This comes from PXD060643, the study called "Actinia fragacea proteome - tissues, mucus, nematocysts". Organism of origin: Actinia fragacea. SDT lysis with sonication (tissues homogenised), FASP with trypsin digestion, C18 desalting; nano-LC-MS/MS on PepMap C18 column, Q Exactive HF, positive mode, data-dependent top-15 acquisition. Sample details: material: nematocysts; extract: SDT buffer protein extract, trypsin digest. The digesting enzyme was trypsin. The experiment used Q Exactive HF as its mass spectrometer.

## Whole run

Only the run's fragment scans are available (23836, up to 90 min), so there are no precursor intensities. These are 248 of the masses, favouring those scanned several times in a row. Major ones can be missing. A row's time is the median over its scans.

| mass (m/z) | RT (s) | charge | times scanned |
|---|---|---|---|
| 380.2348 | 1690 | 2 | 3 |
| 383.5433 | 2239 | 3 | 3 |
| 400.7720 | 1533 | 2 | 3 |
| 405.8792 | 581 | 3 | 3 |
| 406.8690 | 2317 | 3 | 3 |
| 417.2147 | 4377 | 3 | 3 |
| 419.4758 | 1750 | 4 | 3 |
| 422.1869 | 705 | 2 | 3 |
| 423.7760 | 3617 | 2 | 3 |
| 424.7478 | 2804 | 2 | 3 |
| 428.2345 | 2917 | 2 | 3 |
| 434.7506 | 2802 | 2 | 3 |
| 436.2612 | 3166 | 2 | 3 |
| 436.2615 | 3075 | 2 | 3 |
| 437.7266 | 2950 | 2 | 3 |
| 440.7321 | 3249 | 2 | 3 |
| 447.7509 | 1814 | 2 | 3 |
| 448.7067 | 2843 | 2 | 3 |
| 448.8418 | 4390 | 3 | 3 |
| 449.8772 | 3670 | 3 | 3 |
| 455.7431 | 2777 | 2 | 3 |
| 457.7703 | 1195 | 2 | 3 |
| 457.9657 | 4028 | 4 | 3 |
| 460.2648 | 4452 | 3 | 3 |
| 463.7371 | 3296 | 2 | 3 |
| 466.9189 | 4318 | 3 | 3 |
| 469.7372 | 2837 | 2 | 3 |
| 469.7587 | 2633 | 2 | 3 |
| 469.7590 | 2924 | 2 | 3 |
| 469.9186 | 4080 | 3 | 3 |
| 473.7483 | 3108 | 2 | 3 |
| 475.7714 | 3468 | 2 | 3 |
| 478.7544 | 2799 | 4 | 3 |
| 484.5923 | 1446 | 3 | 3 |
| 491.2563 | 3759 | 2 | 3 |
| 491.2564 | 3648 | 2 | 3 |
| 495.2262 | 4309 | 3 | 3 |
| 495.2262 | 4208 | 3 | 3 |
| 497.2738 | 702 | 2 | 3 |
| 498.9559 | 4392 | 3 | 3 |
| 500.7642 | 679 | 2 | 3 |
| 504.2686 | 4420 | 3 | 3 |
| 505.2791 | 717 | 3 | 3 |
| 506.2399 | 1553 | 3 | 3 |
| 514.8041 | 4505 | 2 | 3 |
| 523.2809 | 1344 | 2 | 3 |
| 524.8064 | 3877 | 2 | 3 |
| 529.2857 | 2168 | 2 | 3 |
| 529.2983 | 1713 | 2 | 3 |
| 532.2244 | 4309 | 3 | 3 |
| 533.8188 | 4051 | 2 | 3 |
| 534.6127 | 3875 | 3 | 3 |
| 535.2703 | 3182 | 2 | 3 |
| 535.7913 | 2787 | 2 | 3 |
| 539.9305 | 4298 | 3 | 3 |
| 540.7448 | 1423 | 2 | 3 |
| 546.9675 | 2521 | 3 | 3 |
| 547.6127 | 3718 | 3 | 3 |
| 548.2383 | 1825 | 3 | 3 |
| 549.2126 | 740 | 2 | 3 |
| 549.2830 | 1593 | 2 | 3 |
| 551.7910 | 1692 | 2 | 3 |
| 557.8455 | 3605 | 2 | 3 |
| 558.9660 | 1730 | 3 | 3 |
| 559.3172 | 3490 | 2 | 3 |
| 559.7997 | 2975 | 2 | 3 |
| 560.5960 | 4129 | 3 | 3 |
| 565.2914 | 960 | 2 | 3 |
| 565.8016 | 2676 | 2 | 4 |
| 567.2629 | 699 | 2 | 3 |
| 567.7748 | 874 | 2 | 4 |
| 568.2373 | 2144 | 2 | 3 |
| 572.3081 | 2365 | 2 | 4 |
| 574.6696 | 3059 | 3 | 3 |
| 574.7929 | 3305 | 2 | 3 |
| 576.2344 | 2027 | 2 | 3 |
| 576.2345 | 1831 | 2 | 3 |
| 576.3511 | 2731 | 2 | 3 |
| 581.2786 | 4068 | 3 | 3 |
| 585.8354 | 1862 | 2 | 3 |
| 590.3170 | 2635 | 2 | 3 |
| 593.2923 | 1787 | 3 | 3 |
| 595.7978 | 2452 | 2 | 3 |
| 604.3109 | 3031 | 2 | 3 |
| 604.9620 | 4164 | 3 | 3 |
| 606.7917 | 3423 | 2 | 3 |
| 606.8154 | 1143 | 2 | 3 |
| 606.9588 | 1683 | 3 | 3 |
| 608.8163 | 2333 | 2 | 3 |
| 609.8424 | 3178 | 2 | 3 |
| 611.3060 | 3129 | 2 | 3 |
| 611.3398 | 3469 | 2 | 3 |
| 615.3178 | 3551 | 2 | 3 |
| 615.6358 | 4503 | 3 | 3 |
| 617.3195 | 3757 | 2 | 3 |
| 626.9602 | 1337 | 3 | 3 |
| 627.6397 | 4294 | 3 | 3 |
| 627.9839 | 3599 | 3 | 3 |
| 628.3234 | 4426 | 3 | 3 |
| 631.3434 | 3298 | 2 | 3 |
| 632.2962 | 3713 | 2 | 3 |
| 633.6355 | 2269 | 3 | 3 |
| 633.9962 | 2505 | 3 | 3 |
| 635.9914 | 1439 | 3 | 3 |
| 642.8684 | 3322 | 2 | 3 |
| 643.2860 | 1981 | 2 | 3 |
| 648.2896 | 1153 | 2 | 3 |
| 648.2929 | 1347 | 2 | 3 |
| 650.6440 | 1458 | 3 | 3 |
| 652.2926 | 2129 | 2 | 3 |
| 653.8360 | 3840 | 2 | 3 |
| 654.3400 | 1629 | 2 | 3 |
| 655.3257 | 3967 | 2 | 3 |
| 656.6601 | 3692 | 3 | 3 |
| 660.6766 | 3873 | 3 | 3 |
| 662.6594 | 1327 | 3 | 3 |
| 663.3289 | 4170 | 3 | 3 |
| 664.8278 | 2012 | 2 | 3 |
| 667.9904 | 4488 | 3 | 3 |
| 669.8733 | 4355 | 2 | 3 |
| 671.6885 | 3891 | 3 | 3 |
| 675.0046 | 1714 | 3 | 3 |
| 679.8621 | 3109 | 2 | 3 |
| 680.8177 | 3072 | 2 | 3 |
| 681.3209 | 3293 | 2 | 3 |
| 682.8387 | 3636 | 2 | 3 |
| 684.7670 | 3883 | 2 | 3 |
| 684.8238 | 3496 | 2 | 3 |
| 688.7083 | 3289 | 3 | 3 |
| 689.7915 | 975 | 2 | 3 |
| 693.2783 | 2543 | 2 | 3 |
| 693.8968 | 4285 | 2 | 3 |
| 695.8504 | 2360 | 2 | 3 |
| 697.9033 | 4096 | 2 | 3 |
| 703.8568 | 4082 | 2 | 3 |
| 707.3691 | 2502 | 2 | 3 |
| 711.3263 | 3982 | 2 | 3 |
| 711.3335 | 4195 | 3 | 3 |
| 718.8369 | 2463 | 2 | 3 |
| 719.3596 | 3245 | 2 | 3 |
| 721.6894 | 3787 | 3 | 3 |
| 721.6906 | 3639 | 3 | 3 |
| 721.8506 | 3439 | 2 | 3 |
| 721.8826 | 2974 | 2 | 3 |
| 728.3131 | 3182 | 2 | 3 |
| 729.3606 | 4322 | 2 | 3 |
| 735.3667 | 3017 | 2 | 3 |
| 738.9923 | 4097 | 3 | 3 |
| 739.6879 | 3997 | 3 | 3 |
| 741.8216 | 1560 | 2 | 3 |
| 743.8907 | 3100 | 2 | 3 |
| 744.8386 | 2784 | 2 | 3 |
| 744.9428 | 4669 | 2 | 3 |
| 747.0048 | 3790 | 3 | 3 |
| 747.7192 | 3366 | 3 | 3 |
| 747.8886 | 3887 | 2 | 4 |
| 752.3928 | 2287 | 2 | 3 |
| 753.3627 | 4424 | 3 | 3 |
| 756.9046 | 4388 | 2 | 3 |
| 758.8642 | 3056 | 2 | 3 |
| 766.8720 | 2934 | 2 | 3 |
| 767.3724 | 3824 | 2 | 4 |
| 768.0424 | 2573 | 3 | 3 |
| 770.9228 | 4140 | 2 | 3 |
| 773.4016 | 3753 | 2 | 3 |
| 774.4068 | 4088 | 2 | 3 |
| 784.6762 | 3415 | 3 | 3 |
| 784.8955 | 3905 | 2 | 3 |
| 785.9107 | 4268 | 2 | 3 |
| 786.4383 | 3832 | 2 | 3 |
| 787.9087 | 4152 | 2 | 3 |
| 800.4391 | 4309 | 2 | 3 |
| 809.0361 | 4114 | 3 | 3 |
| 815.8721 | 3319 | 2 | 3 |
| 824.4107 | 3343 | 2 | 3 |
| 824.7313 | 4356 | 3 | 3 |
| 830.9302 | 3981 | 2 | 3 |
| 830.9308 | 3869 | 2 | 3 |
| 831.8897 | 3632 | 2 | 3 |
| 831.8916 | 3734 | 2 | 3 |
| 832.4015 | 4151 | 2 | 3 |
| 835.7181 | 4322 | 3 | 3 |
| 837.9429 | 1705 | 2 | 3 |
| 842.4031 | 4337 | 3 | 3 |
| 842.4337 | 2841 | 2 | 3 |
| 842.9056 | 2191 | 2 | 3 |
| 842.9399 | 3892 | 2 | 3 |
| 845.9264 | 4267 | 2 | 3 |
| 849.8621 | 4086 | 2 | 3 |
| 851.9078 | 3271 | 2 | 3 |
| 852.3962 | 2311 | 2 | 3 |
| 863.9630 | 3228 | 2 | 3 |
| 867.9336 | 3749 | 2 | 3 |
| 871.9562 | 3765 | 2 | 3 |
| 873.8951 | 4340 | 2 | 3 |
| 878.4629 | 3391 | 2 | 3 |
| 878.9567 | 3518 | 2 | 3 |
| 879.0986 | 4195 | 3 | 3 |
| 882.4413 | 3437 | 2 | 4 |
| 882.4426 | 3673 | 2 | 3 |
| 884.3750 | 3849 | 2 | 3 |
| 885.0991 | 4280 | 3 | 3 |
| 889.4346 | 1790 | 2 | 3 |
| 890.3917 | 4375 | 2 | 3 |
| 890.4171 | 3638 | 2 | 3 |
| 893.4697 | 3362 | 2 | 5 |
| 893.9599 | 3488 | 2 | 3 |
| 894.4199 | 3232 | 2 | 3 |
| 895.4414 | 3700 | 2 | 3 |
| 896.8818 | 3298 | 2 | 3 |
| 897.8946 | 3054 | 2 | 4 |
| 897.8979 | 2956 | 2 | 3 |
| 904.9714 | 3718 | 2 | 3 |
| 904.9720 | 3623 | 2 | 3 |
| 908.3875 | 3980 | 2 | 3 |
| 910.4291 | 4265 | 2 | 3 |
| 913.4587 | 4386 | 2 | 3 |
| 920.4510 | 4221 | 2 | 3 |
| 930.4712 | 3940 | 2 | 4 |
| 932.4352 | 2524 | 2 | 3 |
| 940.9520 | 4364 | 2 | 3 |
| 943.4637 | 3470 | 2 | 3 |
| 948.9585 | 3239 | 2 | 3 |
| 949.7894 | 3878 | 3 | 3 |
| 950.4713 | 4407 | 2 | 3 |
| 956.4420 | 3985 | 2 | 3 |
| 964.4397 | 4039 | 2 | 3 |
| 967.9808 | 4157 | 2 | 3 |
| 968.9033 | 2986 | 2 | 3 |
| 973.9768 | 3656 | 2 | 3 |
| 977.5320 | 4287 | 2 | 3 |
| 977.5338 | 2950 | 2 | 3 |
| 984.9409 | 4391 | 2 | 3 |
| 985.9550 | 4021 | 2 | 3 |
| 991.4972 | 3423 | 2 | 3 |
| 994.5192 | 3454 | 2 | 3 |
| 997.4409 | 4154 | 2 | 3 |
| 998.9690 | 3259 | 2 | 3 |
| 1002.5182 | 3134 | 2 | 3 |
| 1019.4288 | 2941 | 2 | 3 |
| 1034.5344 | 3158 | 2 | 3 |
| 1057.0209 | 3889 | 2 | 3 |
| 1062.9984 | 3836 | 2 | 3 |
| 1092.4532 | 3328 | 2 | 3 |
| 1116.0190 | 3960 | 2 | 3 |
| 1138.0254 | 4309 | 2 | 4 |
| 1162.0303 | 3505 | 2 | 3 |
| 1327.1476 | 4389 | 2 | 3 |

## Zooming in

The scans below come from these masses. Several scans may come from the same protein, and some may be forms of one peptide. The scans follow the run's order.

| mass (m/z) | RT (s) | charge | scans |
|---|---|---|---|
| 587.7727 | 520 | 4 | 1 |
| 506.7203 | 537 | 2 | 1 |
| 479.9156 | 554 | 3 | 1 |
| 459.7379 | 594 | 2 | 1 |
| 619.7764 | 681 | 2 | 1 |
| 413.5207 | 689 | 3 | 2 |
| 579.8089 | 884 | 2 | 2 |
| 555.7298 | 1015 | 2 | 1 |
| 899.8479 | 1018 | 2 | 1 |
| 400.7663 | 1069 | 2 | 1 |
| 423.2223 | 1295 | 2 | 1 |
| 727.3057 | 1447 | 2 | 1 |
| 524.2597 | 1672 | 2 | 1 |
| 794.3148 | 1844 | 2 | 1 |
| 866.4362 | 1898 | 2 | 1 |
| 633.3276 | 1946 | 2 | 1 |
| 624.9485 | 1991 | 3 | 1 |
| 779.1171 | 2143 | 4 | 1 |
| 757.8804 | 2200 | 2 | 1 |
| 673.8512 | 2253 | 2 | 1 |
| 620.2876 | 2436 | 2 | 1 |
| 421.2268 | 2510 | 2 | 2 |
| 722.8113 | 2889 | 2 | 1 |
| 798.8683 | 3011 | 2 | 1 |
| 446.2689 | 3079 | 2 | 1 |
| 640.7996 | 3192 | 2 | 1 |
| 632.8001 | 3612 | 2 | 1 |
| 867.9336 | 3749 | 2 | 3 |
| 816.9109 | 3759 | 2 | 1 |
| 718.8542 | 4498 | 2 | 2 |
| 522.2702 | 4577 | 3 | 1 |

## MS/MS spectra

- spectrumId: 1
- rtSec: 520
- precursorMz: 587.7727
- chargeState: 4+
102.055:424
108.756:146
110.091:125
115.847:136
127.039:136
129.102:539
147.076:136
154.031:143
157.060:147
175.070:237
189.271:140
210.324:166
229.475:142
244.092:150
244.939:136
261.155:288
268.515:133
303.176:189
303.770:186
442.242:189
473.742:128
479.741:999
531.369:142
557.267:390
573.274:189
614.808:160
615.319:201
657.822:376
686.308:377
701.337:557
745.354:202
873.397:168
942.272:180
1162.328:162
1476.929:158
Peptide call: KGQGADESSSSSSNTTHQNAINK
Conf.: probable, 90%
Protein: Actin-related protein 2/3 complex subunit (LOC116291185, A0A6P8HNC4, Actinia tenebrosa)
Matched peaks: 261.155 = y2 | 657.822 = y12^2 | 701.337 = y13^2 | 442.242 = b5 | 557.267 = b6 | 686.308 = b7 | 129.102 = y1-H2O | 244.092 = internal GAD | 102.055 = E immonium

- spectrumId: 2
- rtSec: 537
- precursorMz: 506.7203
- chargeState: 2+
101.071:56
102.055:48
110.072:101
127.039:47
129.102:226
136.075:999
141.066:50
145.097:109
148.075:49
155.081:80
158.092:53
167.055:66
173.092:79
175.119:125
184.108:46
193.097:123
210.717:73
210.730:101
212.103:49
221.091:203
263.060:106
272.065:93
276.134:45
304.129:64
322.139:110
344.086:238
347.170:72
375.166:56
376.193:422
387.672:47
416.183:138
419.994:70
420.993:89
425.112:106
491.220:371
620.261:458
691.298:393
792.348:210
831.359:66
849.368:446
Peptide call: YGTAEDGGSR
Conf.: secure, 99%
Protein: Uncharacterized protein LOC116298460 isoform X2 (LOC116298460, A0A6P8IBF8, Actinia tenebrosa)
Matched peaks: 175.119 = y1 | 376.193 = y4 | 491.220 = y5 | 620.261 = y6 | 691.298 = y7 | 792.348 = y8 | 849.368 = y9 | 221.091 = b2 | 322.139 = b3 | 158.092 = y1-NH3 | 387.672 = y8-H2O^2 | 831.359 = y9-H2O | 416.183 = y9-H2O^2 | 304.129 = b3-H2O | 375.166 = b4-H2O | 193.097 = a2 | 145.097 = internal TA-CO | 155.081 = internal TA-H2O | 173.092 = internal TA | 102.055 = E immonium | 136.075 = Y immonium

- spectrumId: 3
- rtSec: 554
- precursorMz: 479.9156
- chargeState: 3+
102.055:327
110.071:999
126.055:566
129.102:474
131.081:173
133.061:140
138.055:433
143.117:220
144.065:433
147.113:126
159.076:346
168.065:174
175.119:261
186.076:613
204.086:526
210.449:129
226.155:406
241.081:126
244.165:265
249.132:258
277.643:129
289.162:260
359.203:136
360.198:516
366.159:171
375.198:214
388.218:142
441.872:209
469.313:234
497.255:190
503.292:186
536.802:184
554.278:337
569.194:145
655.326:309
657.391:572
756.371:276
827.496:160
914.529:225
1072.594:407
Peptide call: TGSGISTPKPK with O-linked sugar of composition HexNAc1Hex1 (+365.132 Da) (unlocalised)
Conf.: probable, 90%
Protein: Keratin-associated protein 10-1-like (LOC116286649, A0A6P8H111, Actinia tenebrosa) (or a close relative)
Matched peaks: 147.113 = y1 | 244.165 = y2 | 469.313 = y4 | 657.391 = y6 | 827.496 = y8 | 914.529 = y9 | 159.076 = b2 | 129.102 = y1-H2O | 226.155 = y2-H2O | 131.081 = a2 | 138.055 = HexNAc fragment | 144.065 = HexNAc fragment | 168.065 = HexNAc-2H2O | 186.076 = HexNAc-H2O | 204.086 = HexNAc | 536.802 = Y0^2 | 1072.594 = Y0

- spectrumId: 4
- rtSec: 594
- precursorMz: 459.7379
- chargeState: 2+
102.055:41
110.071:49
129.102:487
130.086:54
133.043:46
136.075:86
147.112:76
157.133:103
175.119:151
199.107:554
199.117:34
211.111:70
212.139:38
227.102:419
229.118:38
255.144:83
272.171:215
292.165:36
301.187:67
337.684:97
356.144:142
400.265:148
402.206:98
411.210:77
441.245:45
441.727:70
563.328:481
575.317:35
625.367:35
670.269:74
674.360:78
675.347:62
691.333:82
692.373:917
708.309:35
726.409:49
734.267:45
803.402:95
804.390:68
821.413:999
Peptide call: PEEYKPR
Conf.: secure, 99%
Protein: Gelsolin-like protein 1 isoform X1 (LOC116300252, A0A6P8IE70, Actinia tenebrosa)
Matched peaks: 175.119 = y1 | 272.171 = y2 | 400.265 = y3 | 563.328 = y4 | 692.373 = y5 | 821.413 = y6 | 411.210 = y6^2 | 227.102 = b2 | 356.144 = b3 | 255.144 = y2-NH3 | 674.360 = y5-H2O | 675.347 = y5-NH3 | 337.684 = y5-H2O^2 | 803.402 = y6-H2O | 804.390 = y6-NH3 | 402.206 = y6-H2O^2 | 199.107 = a2 | 292.165 = internal YK | 102.055 = E immonium | 136.075 = Y immonium

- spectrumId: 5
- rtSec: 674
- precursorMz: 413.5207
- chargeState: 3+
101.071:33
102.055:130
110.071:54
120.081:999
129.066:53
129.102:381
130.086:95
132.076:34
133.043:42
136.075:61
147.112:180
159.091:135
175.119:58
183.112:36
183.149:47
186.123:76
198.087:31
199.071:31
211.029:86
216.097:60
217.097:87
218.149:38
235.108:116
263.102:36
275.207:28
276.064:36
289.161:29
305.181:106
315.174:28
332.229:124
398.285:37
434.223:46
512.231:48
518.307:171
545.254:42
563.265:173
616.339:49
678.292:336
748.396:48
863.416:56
Peptide call: TNC(+57.02)DTEWGKK
Conf.: secure, 99%
Protein: Actin-related protein 2/3 complex subunit (LOC116291185, A0A6P8HNC4, Actinia tenebrosa)
Matched peaks: 147.112 = y1 | 275.207 = y2 | 332.229 = y3 | 518.307 = y4 | 748.396 = y6 | 863.416 = y7 | 512.231 = y8^2 | 216.097 = b2 | 129.102 = y1-H2O | 130.086 = y1-NH3 | 315.174 = y5-H2O^2 | 198.087 = b2-H2O | 199.071 = b2-NH3 | 102.055 = E immonium | 133.043 = C(cam) immonium | 159.091 = W immonium
Likely also present: FDEESAK, charge 2, m/z 413.19; its peaks: 218.149 = y2 | 263.102 = b2 | 305.181 = y3 | 434.223 = y4 | 563.265 = y5 | 678.292 = y6

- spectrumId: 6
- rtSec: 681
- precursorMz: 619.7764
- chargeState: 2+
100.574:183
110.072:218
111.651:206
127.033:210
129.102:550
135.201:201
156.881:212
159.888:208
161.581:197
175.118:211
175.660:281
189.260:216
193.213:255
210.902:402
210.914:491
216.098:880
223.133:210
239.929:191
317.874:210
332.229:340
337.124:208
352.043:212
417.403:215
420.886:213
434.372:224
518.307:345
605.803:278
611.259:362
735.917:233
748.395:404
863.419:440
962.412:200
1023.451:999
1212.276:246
Same neutral mass as scan 5, in a different charge state and at about the same time. The peaks in common include scan 5's b2, y3, y4, y6 and y7.
Peptide call: TNC(+57.02)DTEWGKK
Conf.: secure, 99%
Protein: Actin-related protein 2/3 complex subunit (LOC116291185, A0A6P8HNC4, Actinia tenebrosa)
Matched peaks: 332.229 = y3 | 518.307 = y4 | 748.395 = y6 | 863.419 = y7 | 1023.451 = y8 | 216.098 = b2 | 129.102 = y1-H2O | 611.259 = parent-NH3^2

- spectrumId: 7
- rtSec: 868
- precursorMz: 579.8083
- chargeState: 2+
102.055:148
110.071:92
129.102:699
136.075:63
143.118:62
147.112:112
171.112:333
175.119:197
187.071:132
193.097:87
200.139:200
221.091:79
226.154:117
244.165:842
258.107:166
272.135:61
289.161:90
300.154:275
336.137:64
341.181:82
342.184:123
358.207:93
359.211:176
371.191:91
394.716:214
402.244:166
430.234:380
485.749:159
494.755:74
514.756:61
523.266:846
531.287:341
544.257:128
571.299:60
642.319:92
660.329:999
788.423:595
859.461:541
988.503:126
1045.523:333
Peptide call: IGEAKEELNR
Conf.: secure, 99%
Protein: ADP-ribosylation factor (LOC116301791, A0A6P8IJ18, Actinia tenebrosa)
Matched peaks: 175.119 = y1 | 289.161 = y2 | 402.244 = y3 | 531.287 = y4 | 660.329 = y5 | 788.423 = y6 | 394.716 = y6^2 | 859.461 = y7 | 430.234 = y7^2 | 988.503 = y8 | 494.755 = y8^2 | 1045.523 = y9 | 523.266 = y9^2 | 171.112 = b2 | 300.154 = b3 | 371.191 = b4 | 272.135 = y2-NH3 | 642.319 = y5-H2O | 485.749 = y8-H2O^2 | 514.756 = y9-NH3^2 | 143.118 = a2 | 571.299 = parent-NH3^2 | 187.071 = internal GE | 200.139 = internal AK | 258.107 = internal GEA | 102.055 = E immonium

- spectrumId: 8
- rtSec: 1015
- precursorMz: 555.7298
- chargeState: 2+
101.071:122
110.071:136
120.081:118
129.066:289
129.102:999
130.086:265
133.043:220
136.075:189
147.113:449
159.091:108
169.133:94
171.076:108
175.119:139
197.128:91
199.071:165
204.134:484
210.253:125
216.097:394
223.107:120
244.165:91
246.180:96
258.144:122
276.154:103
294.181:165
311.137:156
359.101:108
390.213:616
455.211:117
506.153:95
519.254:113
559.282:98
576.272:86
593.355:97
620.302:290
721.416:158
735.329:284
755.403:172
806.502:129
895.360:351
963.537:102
Compared with scan 6, this peptide measures about 128.09 Da lighter. Shared peaks include scan 6's b2. Moved by the same mass: scan 6's y3 to 204.134 (y2 here), y4 to 390.213 (y3 here), y6 to 620.302 (y5 here), y7 to 735.329 (y6 here), y8 to 895.360 (y7 here).
Peptide call: TNC(+57.02)DTEWGK
Conf.: secure, 99%
Protein: Actin-related protein 2/3 complex subunit (LOC116291185, A0A6P8HNC4, Actinia tenebrosa)
Matched peaks: 147.113 = y1 | 204.134 = y2 | 390.213 = y3 | 519.254 = y4 | 620.302 = y5 | 735.329 = y6 | 895.360 = y7 | 216.097 = b2 | 129.102 = y1-H2O | 130.086 = y1-NH3 | 199.071 = b2-NH3 | 359.101 = b3-NH3 | 506.153 = internal C(+57.02)DTE | 133.043 = C(cam) immonium | 159.091 = W immonium

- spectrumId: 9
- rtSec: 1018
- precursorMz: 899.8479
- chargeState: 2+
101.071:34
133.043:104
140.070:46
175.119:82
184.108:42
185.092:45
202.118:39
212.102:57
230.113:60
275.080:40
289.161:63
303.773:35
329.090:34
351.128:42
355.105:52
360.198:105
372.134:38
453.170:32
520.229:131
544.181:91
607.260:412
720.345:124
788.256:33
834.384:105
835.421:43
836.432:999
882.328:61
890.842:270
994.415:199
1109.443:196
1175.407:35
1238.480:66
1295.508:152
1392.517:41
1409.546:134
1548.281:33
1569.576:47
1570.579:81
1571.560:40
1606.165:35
Peptide call: QTC(+57.02)NGEDC(+57.02)NLSC(+57.02)ANR
Conf.: secure, 99%
Protein: Keratin-associated protein 10-1-like (LOC116286649, A0A6P8H111, Actinia tenebrosa) (or a close relative)
Matched peaks: 175.119 = y1 | 289.161 = y2 | 360.198 = y3 | 520.229 = y4 | 607.260 = y5 | 720.345 = y6 | 834.384 = y7 | 994.415 = y8 | 1109.443 = y9 | 1238.480 = y10 | 1295.508 = y11 | 1409.546 = y12 | 1569.576 = y13 | 230.113 = b2 | 1392.517 = y12-NH3 | 212.102 = b2-H2O | 372.134 = b3-H2O | 544.181 = b5-NH3 | 788.256 = b7-NH3 | 1175.407 = b10-NH3 | 101.071 = a1 | 202.118 = a2 | 890.842 = parent-H2O^2 | 275.080 = internal C(+57.02)N | 133.043 = C(cam) immonium | 1570.579 = y13+i

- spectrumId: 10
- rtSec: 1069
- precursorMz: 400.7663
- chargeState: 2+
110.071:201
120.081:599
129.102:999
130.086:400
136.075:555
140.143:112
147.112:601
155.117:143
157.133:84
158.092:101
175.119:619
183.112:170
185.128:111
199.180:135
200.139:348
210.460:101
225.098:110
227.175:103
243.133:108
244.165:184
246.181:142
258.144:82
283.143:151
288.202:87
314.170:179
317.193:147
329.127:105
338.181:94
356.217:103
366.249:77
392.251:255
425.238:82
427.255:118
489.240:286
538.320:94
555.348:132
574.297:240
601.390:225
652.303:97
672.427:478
Peptide call: KALELVK
Conf.: probable, 95%
Protein: DNA replication complex GINS protein PSF1 (LOC116299594, A0A6P8IEA1, Actinia tenebrosa)
Matched peaks: 147.112 = y1 | 246.181 = y2 | 601.390 = y5 | 672.427 = y6 | 200.139 = b2 | 555.348 = b5 | 129.102 = y1-H2O | 130.086 = y1-NH3 | 183.112 = b2-NH3 | 425.238 = b4-NH3 | 538.320 = b5-NH3 | 392.251 = parent-NH3^2 | 314.170 = internal ALE | 356.217 = internal LEL | 427.255 = internal ALEL

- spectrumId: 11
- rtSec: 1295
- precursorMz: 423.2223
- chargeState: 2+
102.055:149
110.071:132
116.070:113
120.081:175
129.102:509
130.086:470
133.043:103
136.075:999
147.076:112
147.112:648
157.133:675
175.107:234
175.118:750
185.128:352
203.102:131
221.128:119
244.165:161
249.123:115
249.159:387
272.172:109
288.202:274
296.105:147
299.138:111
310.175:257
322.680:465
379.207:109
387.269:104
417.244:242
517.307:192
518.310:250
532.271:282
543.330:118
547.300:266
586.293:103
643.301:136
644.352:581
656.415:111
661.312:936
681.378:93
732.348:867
Peptide call: LAEDELR
Conf.: probable, 95%
Protein: ADP-ribosylation factor (LOC116301791, A0A6P8IJ18, Actinia tenebrosa)
Matched peaks: 175.118 = y1 | 288.202 = y2 | 417.244 = y3 | 532.271 = y4 | 661.312 = y5 | 732.348 = y6 | 185.128 = b2 | 643.301 = y5-H2O | 157.133 = a2 | 102.055 = E immonium

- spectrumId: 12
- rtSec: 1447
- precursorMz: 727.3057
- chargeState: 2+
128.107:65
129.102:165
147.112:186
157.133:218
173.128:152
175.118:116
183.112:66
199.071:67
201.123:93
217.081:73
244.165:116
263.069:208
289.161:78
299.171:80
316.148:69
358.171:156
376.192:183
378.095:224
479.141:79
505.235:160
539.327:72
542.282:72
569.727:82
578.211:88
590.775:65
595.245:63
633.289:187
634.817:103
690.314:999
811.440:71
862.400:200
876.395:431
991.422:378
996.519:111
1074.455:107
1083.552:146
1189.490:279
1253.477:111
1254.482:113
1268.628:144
Peptide call: VTDM(+15.99)DWGQESNR
Conf.: secure, 99%
Protein: Actin-related protein 2/3 complex subunit (LOC116291185, A0A6P8HNC4, Actinia tenebrosa)
Matched peaks: 175.118 = y1 | 289.161 = y2 | 376.192 = y3 | 505.235 = y4 | 633.289 = y5 | 690.314 = y6 | 876.395 = y7 | 991.422 = y8 | 569.727 = y9^2 | 1253.477 = y10 | 201.123 = b2 | 316.148 = b3 | 578.211 = b5 | 1074.455 = y9-CH4SO | 1189.490 = y10-CH4SO | 183.112 = b2-H2O | 173.128 = a2 | 199.071 = internal TD-H2O | 217.081 = internal TD | 263.069 = internal DM(+15.99) | 378.095 = internal DM(+15.99)D | 479.141 = internal TDM(+15.99)D | 1254.482 = y10+i

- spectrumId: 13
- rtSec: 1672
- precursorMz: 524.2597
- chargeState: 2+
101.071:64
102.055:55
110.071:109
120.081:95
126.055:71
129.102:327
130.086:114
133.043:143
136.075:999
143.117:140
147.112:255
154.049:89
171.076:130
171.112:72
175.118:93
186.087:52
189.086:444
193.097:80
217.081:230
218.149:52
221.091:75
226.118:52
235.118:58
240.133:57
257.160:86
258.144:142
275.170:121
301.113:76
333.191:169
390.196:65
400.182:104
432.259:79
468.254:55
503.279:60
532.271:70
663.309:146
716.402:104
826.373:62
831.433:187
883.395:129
Peptide call: SEDGQVVWK
Conf.: probable, 90%
Protein: Uncharacterized protein LOC116298460 isoform X2 (LOC116298460, A0A6P8IBF8, Actinia tenebrosa)
Matched peaks: 147.112 = y1 | 333.191 = y2 | 432.259 = y3 | 716.402 = y6 | 831.433 = y7 | 217.081 = b2 | 129.102 = y1-H2O | 130.086 = y1-NH3 | 883.395 = b8-H2O | 189.086 = a2 | 301.113 = internal DGQ | 400.182 = internal DGQV | 101.071 = Q immonium | 102.055 = E immonium

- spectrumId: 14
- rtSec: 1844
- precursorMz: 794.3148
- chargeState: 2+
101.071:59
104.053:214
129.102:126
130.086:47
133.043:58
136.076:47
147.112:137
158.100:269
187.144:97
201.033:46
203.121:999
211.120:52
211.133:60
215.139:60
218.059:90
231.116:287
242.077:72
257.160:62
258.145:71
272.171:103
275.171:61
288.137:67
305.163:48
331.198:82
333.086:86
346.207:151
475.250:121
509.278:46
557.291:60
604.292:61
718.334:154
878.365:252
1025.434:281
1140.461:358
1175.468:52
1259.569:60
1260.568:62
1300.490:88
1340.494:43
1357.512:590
Peptide call: no confident match

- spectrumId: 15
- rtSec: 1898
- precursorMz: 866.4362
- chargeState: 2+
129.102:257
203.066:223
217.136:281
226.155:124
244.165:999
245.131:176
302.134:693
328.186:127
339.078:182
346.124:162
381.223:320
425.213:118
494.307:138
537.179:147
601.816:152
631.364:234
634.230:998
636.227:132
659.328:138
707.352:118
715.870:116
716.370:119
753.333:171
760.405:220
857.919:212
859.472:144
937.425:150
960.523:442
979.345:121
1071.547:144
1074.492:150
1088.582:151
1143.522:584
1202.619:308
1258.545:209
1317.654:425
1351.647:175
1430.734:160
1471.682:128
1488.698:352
Peptide call: SDVLDNQTVEHLHPK
Conf.: secure, 99%
Protein: Gelsolin-like protein 1 isoform X1 (LOC116300252, A0A6P8IE70, Actinia tenebrosa)
Matched peaks: 244.165 = y2 | 381.223 = y3 | 494.307 = y4 | 631.364 = y5 | 760.405 = y6 | 859.472 = y7 | 960.523 = y8 | 1088.582 = y9 | 1202.619 = y10 | 601.816 = y10^2 | 1317.654 = y11 | 659.328 = y11^2 | 1430.734 = y12 | 715.870 = y12^2 | 203.066 = b2 | 302.134 = b3 | 1351.647 = b12 | 1488.698 = b13 | 129.102 = y1-H2O | 226.155 = y2-H2O | 1071.547 = y9-NH3 | 707.352 = y12-NH3^2 | 1471.682 = b13-NH3 | 857.919 = parent-NH3^2 | 328.186 = internal DVL | 716.370 = y12^2+i

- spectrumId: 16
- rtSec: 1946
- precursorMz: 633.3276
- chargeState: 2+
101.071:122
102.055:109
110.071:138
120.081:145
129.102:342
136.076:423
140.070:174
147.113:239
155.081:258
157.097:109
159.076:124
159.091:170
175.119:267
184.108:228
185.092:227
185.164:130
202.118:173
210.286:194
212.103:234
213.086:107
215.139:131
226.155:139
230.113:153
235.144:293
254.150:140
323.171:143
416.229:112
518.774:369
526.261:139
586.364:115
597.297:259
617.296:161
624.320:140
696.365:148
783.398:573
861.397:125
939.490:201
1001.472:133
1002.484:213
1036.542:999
Peptide call: QTPGVSVASYTR
Conf.: secure, 98%
Protein: Integrin alpha-6-like isoform X1 (LOC116297962, A0A6P8IBG7, Actinia tenebrosa)
Matched peaks: 175.119 = y1 | 526.261 = y4 | 597.297 = y5 | 696.365 = y6 | 783.398 = y7 | 939.490 = y9 | 1036.542 = y10 | 518.774 = y10^2 | 230.113 = b2 | 212.103 = b2-H2O | 213.086 = b2-NH3 | 101.071 = a1 | 202.118 = a2 | 624.320 = parent-H2O^2 | 129.102 = internal GV-CO | 155.081 = internal PG | 157.097 = internal GV | 159.076 = internal AS | 254.150 = internal PGV | 136.076 = Y immonium

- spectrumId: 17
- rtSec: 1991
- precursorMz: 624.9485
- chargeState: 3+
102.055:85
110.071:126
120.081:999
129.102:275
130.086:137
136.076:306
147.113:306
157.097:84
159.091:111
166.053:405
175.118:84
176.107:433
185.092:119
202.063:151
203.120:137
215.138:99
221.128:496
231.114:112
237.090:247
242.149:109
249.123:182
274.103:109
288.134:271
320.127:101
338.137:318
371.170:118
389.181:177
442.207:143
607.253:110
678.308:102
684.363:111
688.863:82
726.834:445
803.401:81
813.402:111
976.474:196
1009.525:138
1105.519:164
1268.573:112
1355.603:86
Peptide call: FTGDPSYEYEHTEAVK
Conf.: secure, 99%
Protein: Radial spoke head protein 9 homolog (LOC116301125, A0A6P8IGX5, Actinia tenebrosa)
Matched peaks: 147.113 = y1 | 684.363 = y6 | 813.402 = y7 | 976.474 = y8 | 1105.519 = y9 | 1268.573 = y10 | 1355.603 = y11 | 678.308 = y11^2 | 726.834 = y12^2 | 249.123 = b2 | 129.102 = y1-H2O | 130.086 = y1-NH3 | 231.114 = b2-H2O | 288.134 = b3-H2O | 221.128 = a2 | 157.097 = internal PS-CO | 185.092 = internal PS | 274.103 = internal TGD | 102.055 = E immonium | 110.071 = H immonium | 120.081 = F immonium | 136.076 = Y immonium

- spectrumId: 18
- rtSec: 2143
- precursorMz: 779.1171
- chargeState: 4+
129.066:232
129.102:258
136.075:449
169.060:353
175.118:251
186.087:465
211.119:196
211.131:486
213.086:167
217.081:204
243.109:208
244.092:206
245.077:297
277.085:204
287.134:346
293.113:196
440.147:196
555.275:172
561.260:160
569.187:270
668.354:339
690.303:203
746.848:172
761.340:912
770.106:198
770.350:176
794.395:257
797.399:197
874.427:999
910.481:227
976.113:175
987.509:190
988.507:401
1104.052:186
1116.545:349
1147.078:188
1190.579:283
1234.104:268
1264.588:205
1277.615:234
Peptide call: GQGADESSSSSSNTTHQNAINKLELYSGTK selected as M+2
Conf.: probable, 85%
Protein: Actin-related protein 2/3 complex subunit (LOC116291185, A0A6P8HNC4, Actinia tenebrosa)
Matched peaks: 555.275 = y5 | 668.354 = y6 | 797.399 = y7 | 910.481 = y8 | 1147.078 = y21^2 | 1190.579 = y22^2 | 1234.104 = y23^2 | 1277.615 = y24^2 | 976.113 = y28^3 | 186.087 = b2 | 243.109 = b3 | 129.102 = y1-H2O | 169.060 = b2-NH3 | 244.092 = internal GAD | 136.075 = Y immonium

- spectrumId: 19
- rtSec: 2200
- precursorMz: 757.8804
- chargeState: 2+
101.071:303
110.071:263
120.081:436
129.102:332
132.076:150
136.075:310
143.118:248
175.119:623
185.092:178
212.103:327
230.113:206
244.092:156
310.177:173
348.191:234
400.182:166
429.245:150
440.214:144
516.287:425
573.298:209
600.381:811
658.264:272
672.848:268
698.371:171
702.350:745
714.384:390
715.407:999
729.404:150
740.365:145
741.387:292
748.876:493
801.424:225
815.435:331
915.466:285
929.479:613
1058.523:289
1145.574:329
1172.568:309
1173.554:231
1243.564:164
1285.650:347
Peptide call: QTLNENIADNGGLR
Conf.: secure, 99%
Protein: Endothelin-converting enzyme 1-like (LOC116291405, A0A6P8HDF4, Actinia tenebrosa)
Matched peaks: 175.119 = y1 | 516.287 = y5 | 702.350 = y7 | 815.435 = y8 | 929.479 = y9 | 1058.523 = y10 | 1172.568 = y11 | 1285.650 = y12 | 230.113 = b2 | 212.103 = b2-H2O | 440.214 = b4-NH3 | 101.071 = a1 | 748.876 = parent-H2O^2

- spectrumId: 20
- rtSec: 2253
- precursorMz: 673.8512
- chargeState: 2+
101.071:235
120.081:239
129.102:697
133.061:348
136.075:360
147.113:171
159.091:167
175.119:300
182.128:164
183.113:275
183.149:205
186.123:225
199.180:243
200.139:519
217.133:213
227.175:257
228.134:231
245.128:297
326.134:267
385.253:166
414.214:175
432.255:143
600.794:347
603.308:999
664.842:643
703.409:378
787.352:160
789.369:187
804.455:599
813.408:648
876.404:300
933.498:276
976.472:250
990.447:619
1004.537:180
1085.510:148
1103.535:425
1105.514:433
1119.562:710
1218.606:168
Peptide call: QVDAETGTLSIGR
Conf.: secure, 99%
Protein: Cytosolic purine 5'-nucleotidase-like isoform X1 (LOC116297906, A0A6P8IBD1, Actinia tenebrosa)
Matched peaks: 175.119 = y1 | 432.255 = y4 | 703.409 = y7 | 804.455 = y8 | 933.498 = y9 | 1004.537 = y10 | 1119.562 = y11 | 228.134 = b2 | 326.134 = b3-NH3 | 101.071 = a1 | 200.139 = a2 | 664.842 = parent-H2O^2
Likely also present: FPLNSADPTTER, charge 2, m/z 674.33; its peaks: 245.128 = b2 | 603.308 = y5 | 789.369 = y7 | 876.404 = y8 | 990.447 = y9 | 1103.535 = y10

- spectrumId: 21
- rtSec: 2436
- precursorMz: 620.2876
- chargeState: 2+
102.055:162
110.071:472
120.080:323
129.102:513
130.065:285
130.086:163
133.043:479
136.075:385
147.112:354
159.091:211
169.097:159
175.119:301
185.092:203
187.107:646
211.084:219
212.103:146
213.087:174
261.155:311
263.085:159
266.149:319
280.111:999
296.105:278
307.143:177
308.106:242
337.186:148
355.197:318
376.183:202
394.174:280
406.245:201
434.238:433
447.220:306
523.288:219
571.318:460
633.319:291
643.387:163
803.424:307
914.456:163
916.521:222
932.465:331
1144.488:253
Peptide call: C(+57.02)FEGLSVADGGK
Conf.: secure, 99%
Protein: Radial spoke head protein 9 homolog (LOC116301125, A0A6P8IGX5, Actinia tenebrosa)
Matched peaks: 147.112 = y1 | 261.155 = y3 | 376.183 = y4 | 447.220 = y5 | 633.319 = y7 | 803.424 = y9 | 932.465 = y10 | 308.106 = b2 | 129.102 = y1-H2O | 130.086 = y1-NH3 | 187.107 = y2-NH3 | 914.456 = y10-H2O | 133.043 = a1 | 280.111 = a2 | 102.055 = E immonium | 120.080 = F immonium

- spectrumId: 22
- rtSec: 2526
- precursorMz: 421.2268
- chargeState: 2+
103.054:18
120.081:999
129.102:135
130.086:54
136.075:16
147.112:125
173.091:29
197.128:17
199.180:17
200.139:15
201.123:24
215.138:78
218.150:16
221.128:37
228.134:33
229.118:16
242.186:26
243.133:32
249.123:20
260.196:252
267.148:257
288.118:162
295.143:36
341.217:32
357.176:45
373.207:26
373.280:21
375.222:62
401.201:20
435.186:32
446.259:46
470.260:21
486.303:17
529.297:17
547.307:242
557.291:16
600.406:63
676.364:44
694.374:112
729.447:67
Peptide call: FFTADLK
Conf.: secure, 99%
Protein: Uncharacterized protein LOC116305851 isoform X1 (LOC116305851, A0A6P8IWC8, Actinia tenebrosa)
Matched peaks: 147.112 = y1 | 260.196 = y2 | 375.222 = y3 | 446.259 = y4 | 547.307 = y5 | 694.374 = y6 | 295.143 = b2 | 129.102 = y1-H2O | 130.086 = y1-NH3 | 242.186 = y2-H2O | 529.297 = y5-H2O | 676.364 = y6-H2O | 267.148 = a2 | 173.091 = internal TA | 201.123 = internal DL-CO | 221.128 = internal FT-CO | 229.118 = internal DL | 249.123 = internal FT | 288.118 = internal TAD | 401.201 = internal TADL | 435.186 = internal FTAD | 120.081 = F immonium
Likely also present: LENLILK, charge 2, m/z 421.77; its peaks: 243.133 = b2 | 357.176 = b3 | 373.280 = y3 | 470.260 = b4 | 600.406 = y5 | 729.447 = y6

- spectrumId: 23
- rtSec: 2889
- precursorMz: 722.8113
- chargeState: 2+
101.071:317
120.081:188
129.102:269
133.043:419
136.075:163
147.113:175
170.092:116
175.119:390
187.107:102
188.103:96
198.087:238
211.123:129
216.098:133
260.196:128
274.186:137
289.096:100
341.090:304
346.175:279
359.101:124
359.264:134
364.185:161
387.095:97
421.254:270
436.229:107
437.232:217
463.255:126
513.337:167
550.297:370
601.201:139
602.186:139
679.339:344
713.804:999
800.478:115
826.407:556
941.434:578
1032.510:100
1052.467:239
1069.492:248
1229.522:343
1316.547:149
Peptide call: QSC(+57.02)QDFEEFVR
Conf.: secure, 99%
Protein: Proline-serine-threonine phosphatase-interacting protein 2-like (LOC116301926, A0A6P8IJN9, Actinia tenebrosa)
Matched peaks: 175.119 = y1 | 274.186 = y2 | 421.254 = y3 | 550.297 = y4 | 679.339 = y5 | 826.407 = y6 | 941.434 = y7 | 1069.492 = y8 | 1229.522 = y9 | 1316.547 = y10 | 216.098 = b2 | 1052.467 = y8-NH3 | 198.087 = b2-H2O | 359.101 = b3-NH3 | 601.201 = b5-H2O | 602.186 = b5-NH3 | 101.071 = a1 | 188.103 = a2 | 713.804 = parent-H2O^2 | 289.096 = internal C(+57.02)Q | 120.081 = F immonium | 133.043 = C(cam) immonium

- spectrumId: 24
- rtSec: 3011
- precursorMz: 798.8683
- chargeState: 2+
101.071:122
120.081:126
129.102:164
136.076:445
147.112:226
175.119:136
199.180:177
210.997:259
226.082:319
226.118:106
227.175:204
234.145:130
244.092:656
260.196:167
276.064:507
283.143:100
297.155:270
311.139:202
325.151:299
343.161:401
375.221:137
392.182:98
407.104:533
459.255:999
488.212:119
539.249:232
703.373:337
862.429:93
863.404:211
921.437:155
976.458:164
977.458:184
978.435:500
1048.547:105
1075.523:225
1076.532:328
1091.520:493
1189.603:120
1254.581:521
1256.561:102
Peptide call: ENVYLDC(+57.02)PFPQSK
Conf.: secure, 99%
Protein: Uncharacterized protein LOC116298460 isoform X2 (LOC116298460, A0A6P8IBF8, Actinia tenebrosa)
Matched peaks: 147.112 = y1 | 234.145 = y2 | 459.255 = y4 | 703.373 = y6 | 863.404 = y7 | 978.435 = y8 | 1091.520 = y9 | 1254.581 = y10 | 244.092 = b2 | 343.161 = b3 | 129.102 = y1-H2O | 226.082 = b2-H2O | 325.151 = b3-H2O | 488.212 = b4-H2O | 226.118 = internal PQ | 276.064 = internal DC(+57.02) | 392.182 = internal YLD | 101.071 = Q immonium | 120.081 = F immonium | 136.076 = Y immonium

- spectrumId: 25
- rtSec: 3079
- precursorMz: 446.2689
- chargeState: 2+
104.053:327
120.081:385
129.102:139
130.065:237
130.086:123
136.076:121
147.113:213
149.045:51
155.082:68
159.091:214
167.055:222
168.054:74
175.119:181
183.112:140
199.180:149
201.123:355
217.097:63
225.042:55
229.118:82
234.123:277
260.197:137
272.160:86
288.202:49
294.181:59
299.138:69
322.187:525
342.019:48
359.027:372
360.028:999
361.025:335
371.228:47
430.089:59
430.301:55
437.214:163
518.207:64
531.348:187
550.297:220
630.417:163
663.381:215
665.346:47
Peptide call: NFVTAVLK
Conf.: secure, 99%
Protein: Integrin alpha-6-like isoform X1 (LOC116297962, A0A6P8IBG7, Actinia tenebrosa)
Matched peaks: 147.113 = y1 | 260.197 = y2 | 430.301 = y4 | 531.348 = y5 | 630.417 = y6 | 129.102 = y1-H2O | 130.086 = y1-NH3 | 234.123 = a2 | 272.160 = internal VTA | 371.228 = internal VTAV | 120.081 = F immonium

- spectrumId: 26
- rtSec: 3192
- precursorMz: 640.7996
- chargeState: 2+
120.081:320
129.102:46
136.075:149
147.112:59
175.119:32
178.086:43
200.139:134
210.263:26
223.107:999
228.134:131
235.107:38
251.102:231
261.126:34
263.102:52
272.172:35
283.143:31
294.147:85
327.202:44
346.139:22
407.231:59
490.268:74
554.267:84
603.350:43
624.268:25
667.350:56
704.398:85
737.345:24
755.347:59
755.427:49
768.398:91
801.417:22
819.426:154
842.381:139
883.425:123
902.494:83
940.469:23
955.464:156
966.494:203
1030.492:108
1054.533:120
Peptide call: SYFDTIM(+15.99)IM(+15.99)K
Conf.: secure, 99%
Protein: Gelsolin-like protein 1 isoform X1 (LOC116300252, A0A6P8IE70, Actinia tenebrosa)
Matched peaks: 147.112 = y1 | 294.147 = y2 | 407.231 = y3 | 554.267 = y4 | 667.350 = y5 | 768.398 = y6 | 883.425 = y7 | 1030.492 = y8 | 251.102 = b2 | 129.102 = y1-H2O | 490.268 = y4-CH4SO | 603.350 = y5-CH4SO | 704.398 = y6-CH4SO | 819.426 = y7-CH4SO | 966.494 = y8-CH4SO | 223.107 = a2 | 235.107 = internal FD-CO | 261.126 = internal IM(+15.99) | 263.102 = internal FD | 120.081 = F immonium | 136.075 = Y immonium
Likely also present: NIVLSGGSTMFR, charge 2, m/z 641.34; its peaks: 175.119 = y1 | 228.134 = b2 | 327.202 = b3 | 755.347 = y7 | 842.381 = y8 | 955.464 = y9 | 1054.533 = y10

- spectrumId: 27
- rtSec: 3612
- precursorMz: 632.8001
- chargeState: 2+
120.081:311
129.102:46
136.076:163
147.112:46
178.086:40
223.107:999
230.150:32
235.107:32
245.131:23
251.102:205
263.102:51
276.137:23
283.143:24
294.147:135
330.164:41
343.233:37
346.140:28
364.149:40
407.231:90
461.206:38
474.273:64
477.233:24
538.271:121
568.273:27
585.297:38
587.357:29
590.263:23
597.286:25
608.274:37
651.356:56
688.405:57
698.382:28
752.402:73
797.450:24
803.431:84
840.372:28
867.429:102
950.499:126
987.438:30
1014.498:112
Compared with scan 26, the neutral mass is about 16.00 Da lighter. Recurring here: scan 26's b2, y1, y2 and y3. Moved by the same mass: that scan's y4 to 538.271, y5 to 651.356, y6 to 752.402, y7 to 867.429, y8 to 1014.498.
Peptide call: SYFDTIMIM(+15.99)K
Conf.: secure, 99%
Protein: Gelsolin-like protein 1 isoform X1 (LOC116300252, A0A6P8IE70, Actinia tenebrosa)
Matched peaks: 147.112 = y1 | 294.147 = y2 | 407.231 = y3 | 538.271 = y4 | 651.356 = y5 | 752.402 = y6 | 867.429 = y7 | 1014.498 = y8 | 251.102 = b2 | 129.102 = y1-H2O | 230.150 = y2-CH4SO | 276.137 = y2-H2O | 343.233 = y3-CH4SO | 474.273 = y4-CH4SO | 587.357 = y5-CH4SO | 688.405 = y6-CH4SO | 803.431 = y7-CH4SO | 950.499 = y8-CH4SO | 223.107 = a2 | 235.107 = internal FD-CO | 245.131 = internal IM | 263.102 = internal FD | 330.164 = internal DTI | 346.140 = internal FDT-H2O | 364.149 = internal FDT | 461.206 = internal DTIM | 477.233 = internal FDTI | 120.081 = F immonium | 136.076 = Y immonium

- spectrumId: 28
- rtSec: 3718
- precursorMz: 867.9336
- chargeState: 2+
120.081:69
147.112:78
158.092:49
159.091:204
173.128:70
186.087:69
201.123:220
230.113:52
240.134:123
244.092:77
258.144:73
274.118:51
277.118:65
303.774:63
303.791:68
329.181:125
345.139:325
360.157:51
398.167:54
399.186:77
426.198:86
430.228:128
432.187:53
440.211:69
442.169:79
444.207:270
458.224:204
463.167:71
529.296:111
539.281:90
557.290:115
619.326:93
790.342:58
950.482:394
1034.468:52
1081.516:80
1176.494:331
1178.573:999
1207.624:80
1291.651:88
Peptide call: VTGADIPMPYATELEK
Conf.: secure, 99%
Protein: Pyruvate dehydrogenase E1 component subunit beta (LOC116303270, A0A6P8IP33, Actinia tenebrosa)
Matched peaks: 147.112 = y1 | 619.326 = y5 | 950.482 = y8 | 1081.516 = y9 | 1178.573 = y10 | 1291.651 = y11 | 201.123 = b2 | 258.144 = b3 | 329.181 = b4 | 444.207 = b5 | 557.290 = b6 | 240.134 = b3-H2O | 426.198 = b5-H2O | 539.281 = b6-H2O | 173.128 = a2 | 529.296 = a6 | 230.113 = internal TGA | 244.092 = internal GAD | 345.139 = internal TGAD

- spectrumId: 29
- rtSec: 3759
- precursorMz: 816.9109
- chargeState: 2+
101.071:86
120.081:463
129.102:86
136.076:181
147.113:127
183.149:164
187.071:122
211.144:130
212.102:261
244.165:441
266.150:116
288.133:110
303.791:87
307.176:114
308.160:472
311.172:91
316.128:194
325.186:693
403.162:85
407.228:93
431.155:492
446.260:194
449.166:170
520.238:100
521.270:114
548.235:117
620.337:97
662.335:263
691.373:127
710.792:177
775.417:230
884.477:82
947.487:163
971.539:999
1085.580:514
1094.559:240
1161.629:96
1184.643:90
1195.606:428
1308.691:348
Peptide call: EGFDVNPVLTDEGIK
Conf.: secure, 99%
Protein: Uncharacterized protein LOC116298460 isoform X2 (LOC116298460, A0A6P8IBF8, Actinia tenebrosa)
Matched peaks: 147.113 = y1 | 446.260 = y4 | 662.335 = y6 | 775.417 = y7 | 971.539 = y9 | 1085.580 = y10 | 1184.643 = y11 | 187.071 = b2 | 449.166 = b4 | 548.235 = b5 | 129.102 = y1-H2O | 316.128 = b3-H2O | 431.155 = b4-H2O | 520.238 = a5 | 311.172 = internal VNP | 120.081 = F immonium
Likely also present: NPILTFQQAVNYPK, charge 2, m/z 816.94; its peaks: 212.102 = b2 | 244.165 = y2 | 325.186 = b3 | 407.228 = y3 | 521.270 = y4 | 620.337 = y5 | 691.373 = y6 | 947.487 = y8 | 1094.559 = y9 | 1195.606 = y10 | 1308.691 = y11

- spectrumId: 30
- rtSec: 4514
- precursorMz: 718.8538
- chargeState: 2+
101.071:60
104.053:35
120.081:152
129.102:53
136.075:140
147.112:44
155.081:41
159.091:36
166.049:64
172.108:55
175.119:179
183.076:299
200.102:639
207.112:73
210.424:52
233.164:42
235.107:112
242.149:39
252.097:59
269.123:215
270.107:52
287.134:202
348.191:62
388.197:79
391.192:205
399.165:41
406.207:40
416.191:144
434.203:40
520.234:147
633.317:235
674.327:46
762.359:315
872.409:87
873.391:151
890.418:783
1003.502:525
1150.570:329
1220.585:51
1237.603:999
Peptide call: AQSFIQELESER
Conf.: secure, 99%
Protein: Gelsolin-like protein 1 isoform X1 (LOC116300252, A0A6P8IE70, Actinia tenebrosa)
Matched peaks: 175.119 = y1 | 391.192 = y3 | 520.234 = y4 | 633.317 = y5 | 762.359 = y6 | 890.418 = y7 | 1003.502 = y8 | 1150.570 = y9 | 1237.603 = y10 | 200.102 = b2 | 287.134 = b3 | 434.203 = b4 | 872.409 = y7-H2O | 873.391 = y7-NH3 | 1220.585 = y10-NH3 | 674.327 = y11-H2O^2 | 183.076 = b2-NH3 | 269.123 = b3-H2O | 270.107 = b3-NH3 | 416.191 = b4-H2O | 172.108 = a2 | 406.207 = a4 | 207.112 = internal SF-CO | 235.107 = internal SF | 242.149 = internal IQ | 348.191 = internal SFI | 101.071 = Q immonium | 120.081 = F immonium

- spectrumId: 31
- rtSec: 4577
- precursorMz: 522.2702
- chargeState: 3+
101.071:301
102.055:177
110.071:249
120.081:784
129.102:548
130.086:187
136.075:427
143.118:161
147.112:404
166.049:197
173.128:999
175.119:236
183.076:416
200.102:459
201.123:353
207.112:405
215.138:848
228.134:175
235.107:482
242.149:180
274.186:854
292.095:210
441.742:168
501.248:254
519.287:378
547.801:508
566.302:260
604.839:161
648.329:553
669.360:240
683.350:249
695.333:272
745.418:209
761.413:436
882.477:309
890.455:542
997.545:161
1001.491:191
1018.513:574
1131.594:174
Relative to scan 30, this peptide measures about 128.10 Da heavier. Shared peaks include scan 30's b2. Moved by the same mass: that scan's y3 to 519.287 (y4 here), y4 to 648.329 (y5 here), y5 to 761.413 (y6 here), y6 to 890.455 (y7 here), y7 to 1018.513 (y8 here).
Peptide call: AQSFIQELESERK
Conf.: secure, 99%
Protein: Gelsolin-like protein 1 isoform X1 (LOC116300252, A0A6P8IE70, Actinia tenebrosa)
Matched peaks: 147.112 = y1 | 519.287 = y4 | 648.329 = y5 | 761.413 = y6 | 890.455 = y7 | 1018.513 = y8 | 1131.594 = y9 | 566.302 = y9^2 | 683.350 = y11^2 | 200.102 = b2 | 129.102 = y1-H2O | 130.086 = y1-NH3 | 1001.491 = y8-NH3 | 501.248 = y8-NH3^2 | 183.076 = b2-NH3 | 101.071 = Q immonium | 102.055 = E immonium | 120.081 = F immonium

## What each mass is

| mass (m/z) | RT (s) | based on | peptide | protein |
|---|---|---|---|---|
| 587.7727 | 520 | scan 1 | KGQGADESSSSSSNTTHQNAINK | Actin-related protein 2/3 complex subunit (A0A6P8HNC4) |
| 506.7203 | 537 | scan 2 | YGTAEDGGSR | Uncharacterized protein LOC116298460 isoform X2 (A0A6P8IBF8) |
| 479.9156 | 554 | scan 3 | TGSGISTPKPK, carrying O-linked sugar of composition HexNAc1Hex1 (+365.132 Da) at an undetermined site | Keratin-associated protein 10-1-like (A0A6P8H111) (or a close relative) |
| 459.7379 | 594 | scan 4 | PEEYKPR | Gelsolin-like protein 1 isoform X1 (A0A6P8IE70) |
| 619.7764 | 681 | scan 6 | TNC(+57.02)DTEWGKK | Actin-related protein 2/3 complex subunit (A0A6P8HNC4) |
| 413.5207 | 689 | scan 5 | TNC(+57.02)DTEWGKK | Actin-related protein 2/3 complex subunit (A0A6P8HNC4) |
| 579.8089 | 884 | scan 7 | IGEAKEELNR | ADP-ribosylation factor (A0A6P8IJ18) |
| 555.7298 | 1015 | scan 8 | TNC(+57.02)DTEWGK | Actin-related protein 2/3 complex subunit (A0A6P8HNC4) |
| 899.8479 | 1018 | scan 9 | QTC(+57.02)NGEDC(+57.02)NLSC(+57.02)ANR | Keratin-associated protein 10-1-like (A0A6P8H111) (or a close relative) |
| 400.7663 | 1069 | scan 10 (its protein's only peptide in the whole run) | KALELVK | DNA replication complex GINS protein PSF1 (A0A6P8IEA1) (rests on one peptide) |
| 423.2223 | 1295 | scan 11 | LAEDELR | ADP-ribosylation factor (A0A6P8IJ18) |
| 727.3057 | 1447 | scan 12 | VTDM(+15.99)DWGQESNR | Actin-related protein 2/3 complex subunit (A0A6P8HNC4) |
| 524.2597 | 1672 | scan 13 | SEDGQVVWK | Uncharacterized protein LOC116298460 isoform X2 (A0A6P8IBF8) |
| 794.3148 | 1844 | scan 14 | unassigned | - |
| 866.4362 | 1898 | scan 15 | SDVLDNQTVEHLHPK | Gelsolin-like protein 1 isoform X1 (A0A6P8IE70) |
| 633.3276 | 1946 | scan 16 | QTPGVSVASYTR | Integrin alpha-6-like isoform X1 (A0A6P8IBG7) |
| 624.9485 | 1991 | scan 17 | FTGDPSYEYEHTEAVK | Radial spoke head protein 9 homolog (A0A6P8IGX5) |
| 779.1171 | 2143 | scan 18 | GQGADESSSSSSNTTHQNAINKLELYSGTK selected as M+2 | Actin-related protein 2/3 complex subunit (A0A6P8HNC4) |
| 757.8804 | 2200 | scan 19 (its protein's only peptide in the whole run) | QTLNENIADNGGLR | Endothelin-converting enzyme 1-like (A0A6P8HDF4) (rests on one peptide) |
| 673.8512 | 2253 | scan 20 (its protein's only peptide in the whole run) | QVDAETGTLSIGR | Cytosolic purine 5'-nucleotidase-like isoform X1 (A0A6P8IBD1) (rests on one peptide) |
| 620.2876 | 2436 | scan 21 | C(+57.02)FEGLSVADGGK | Radial spoke head protein 9 homolog (A0A6P8IGX5) |
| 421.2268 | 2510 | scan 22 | FFTADLK | Uncharacterized protein LOC116305851 isoform X1 (A0A6P8IWC8) |
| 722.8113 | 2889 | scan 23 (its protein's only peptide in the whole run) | QSC(+57.02)QDFEEFVR | Proline-serine-threonine phosphatase-interacting protein 2-like (A0A6P8IJN9) (rests on one peptide) |
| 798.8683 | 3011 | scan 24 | ENVYLDC(+57.02)PFPQSK | Uncharacterized protein LOC116298460 isoform X2 (A0A6P8IBF8) |
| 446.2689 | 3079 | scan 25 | NFVTAVLK | Integrin alpha-6-like isoform X1 (A0A6P8IBG7) |
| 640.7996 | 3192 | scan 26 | SYFDTIM(+15.99)IM(+15.99)K | Gelsolin-like protein 1 isoform X1 (A0A6P8IE70) |
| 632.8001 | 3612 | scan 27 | SYFDTIMIM(+15.99)K | Gelsolin-like protein 1 isoform X1 (A0A6P8IE70) |
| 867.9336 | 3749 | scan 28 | VTGADIPMPYATELEK | Pyruvate dehydrogenase E1 component subunit beta (A0A6P8IP33) |
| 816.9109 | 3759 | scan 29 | EGFDVNPVLTDEGIK | Uncharacterized protein LOC116298460 isoform X2 (A0A6P8IBF8) |
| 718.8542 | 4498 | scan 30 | AQSFIQELESER | Gelsolin-like protein 1 isoform X1 (A0A6P8IE70) |
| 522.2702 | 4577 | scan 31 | AQSFIQELESERK | Gelsolin-like protein 1 isoform X1 (A0A6P8IE70) |

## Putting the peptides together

- Scans 1, 5, 6, 8, 12 and 18: 5 peptides of Actin-related protein 2/3 complex subunit (LOC116291185, A0A6P8HNC4, Actinia tenebrosa). These scans cover residues 58-69, 183-192 and 313-343 of its 376 residues.
- Scans 2, 13, 24 and 29: 4 peptides of Uncharacterized protein LOC116298460 isoform X2 (LOC116298460, A0A6P8IBF8, Actinia tenebrosa). These scans cover residues 199-211, 623-637, 767-776 and 1053-1061 of its 1083 residues.
- Scans 3 and 9: 2 peptides of Keratin-associated protein 10-1-like (LOC116286649, A0A6P8H111, Actinia tenebrosa). These scans cover residues 233-247 and 398-408 of its 432 residues.
- Scans 4, 15, 26, 27, 30 and 31: 5 peptides of Gelsolin-like protein 1 isoform X1 (LOC116300252, A0A6P8IE70, Actinia tenebrosa). These scans cover residues 141-150, 162-168, 221-233 and 238-252 of its 369 residues.
- Scans 7 and 11: 2 peptides of ADP-ribosylation factor (LOC116301791, A0A6P8IJ18, Actinia tenebrosa). These scans cover residues 100-109 and 111-117 of its 181 residues.
- Scans 16 and 25: 2 peptides of Integrin alpha-6-like isoform X1 (LOC116297962, A0A6P8IBG7, Actinia tenebrosa). These scans cover residues 199-210 and 648-655 of its 1100 residues.
- Scans 17 and 21: 2 peptides of Radial spoke head protein 9 homolog (LOC116301125, A0A6P8IGX5, Actinia tenebrosa). These scans cover residues 103-118 and 176-187 of its 281 residues.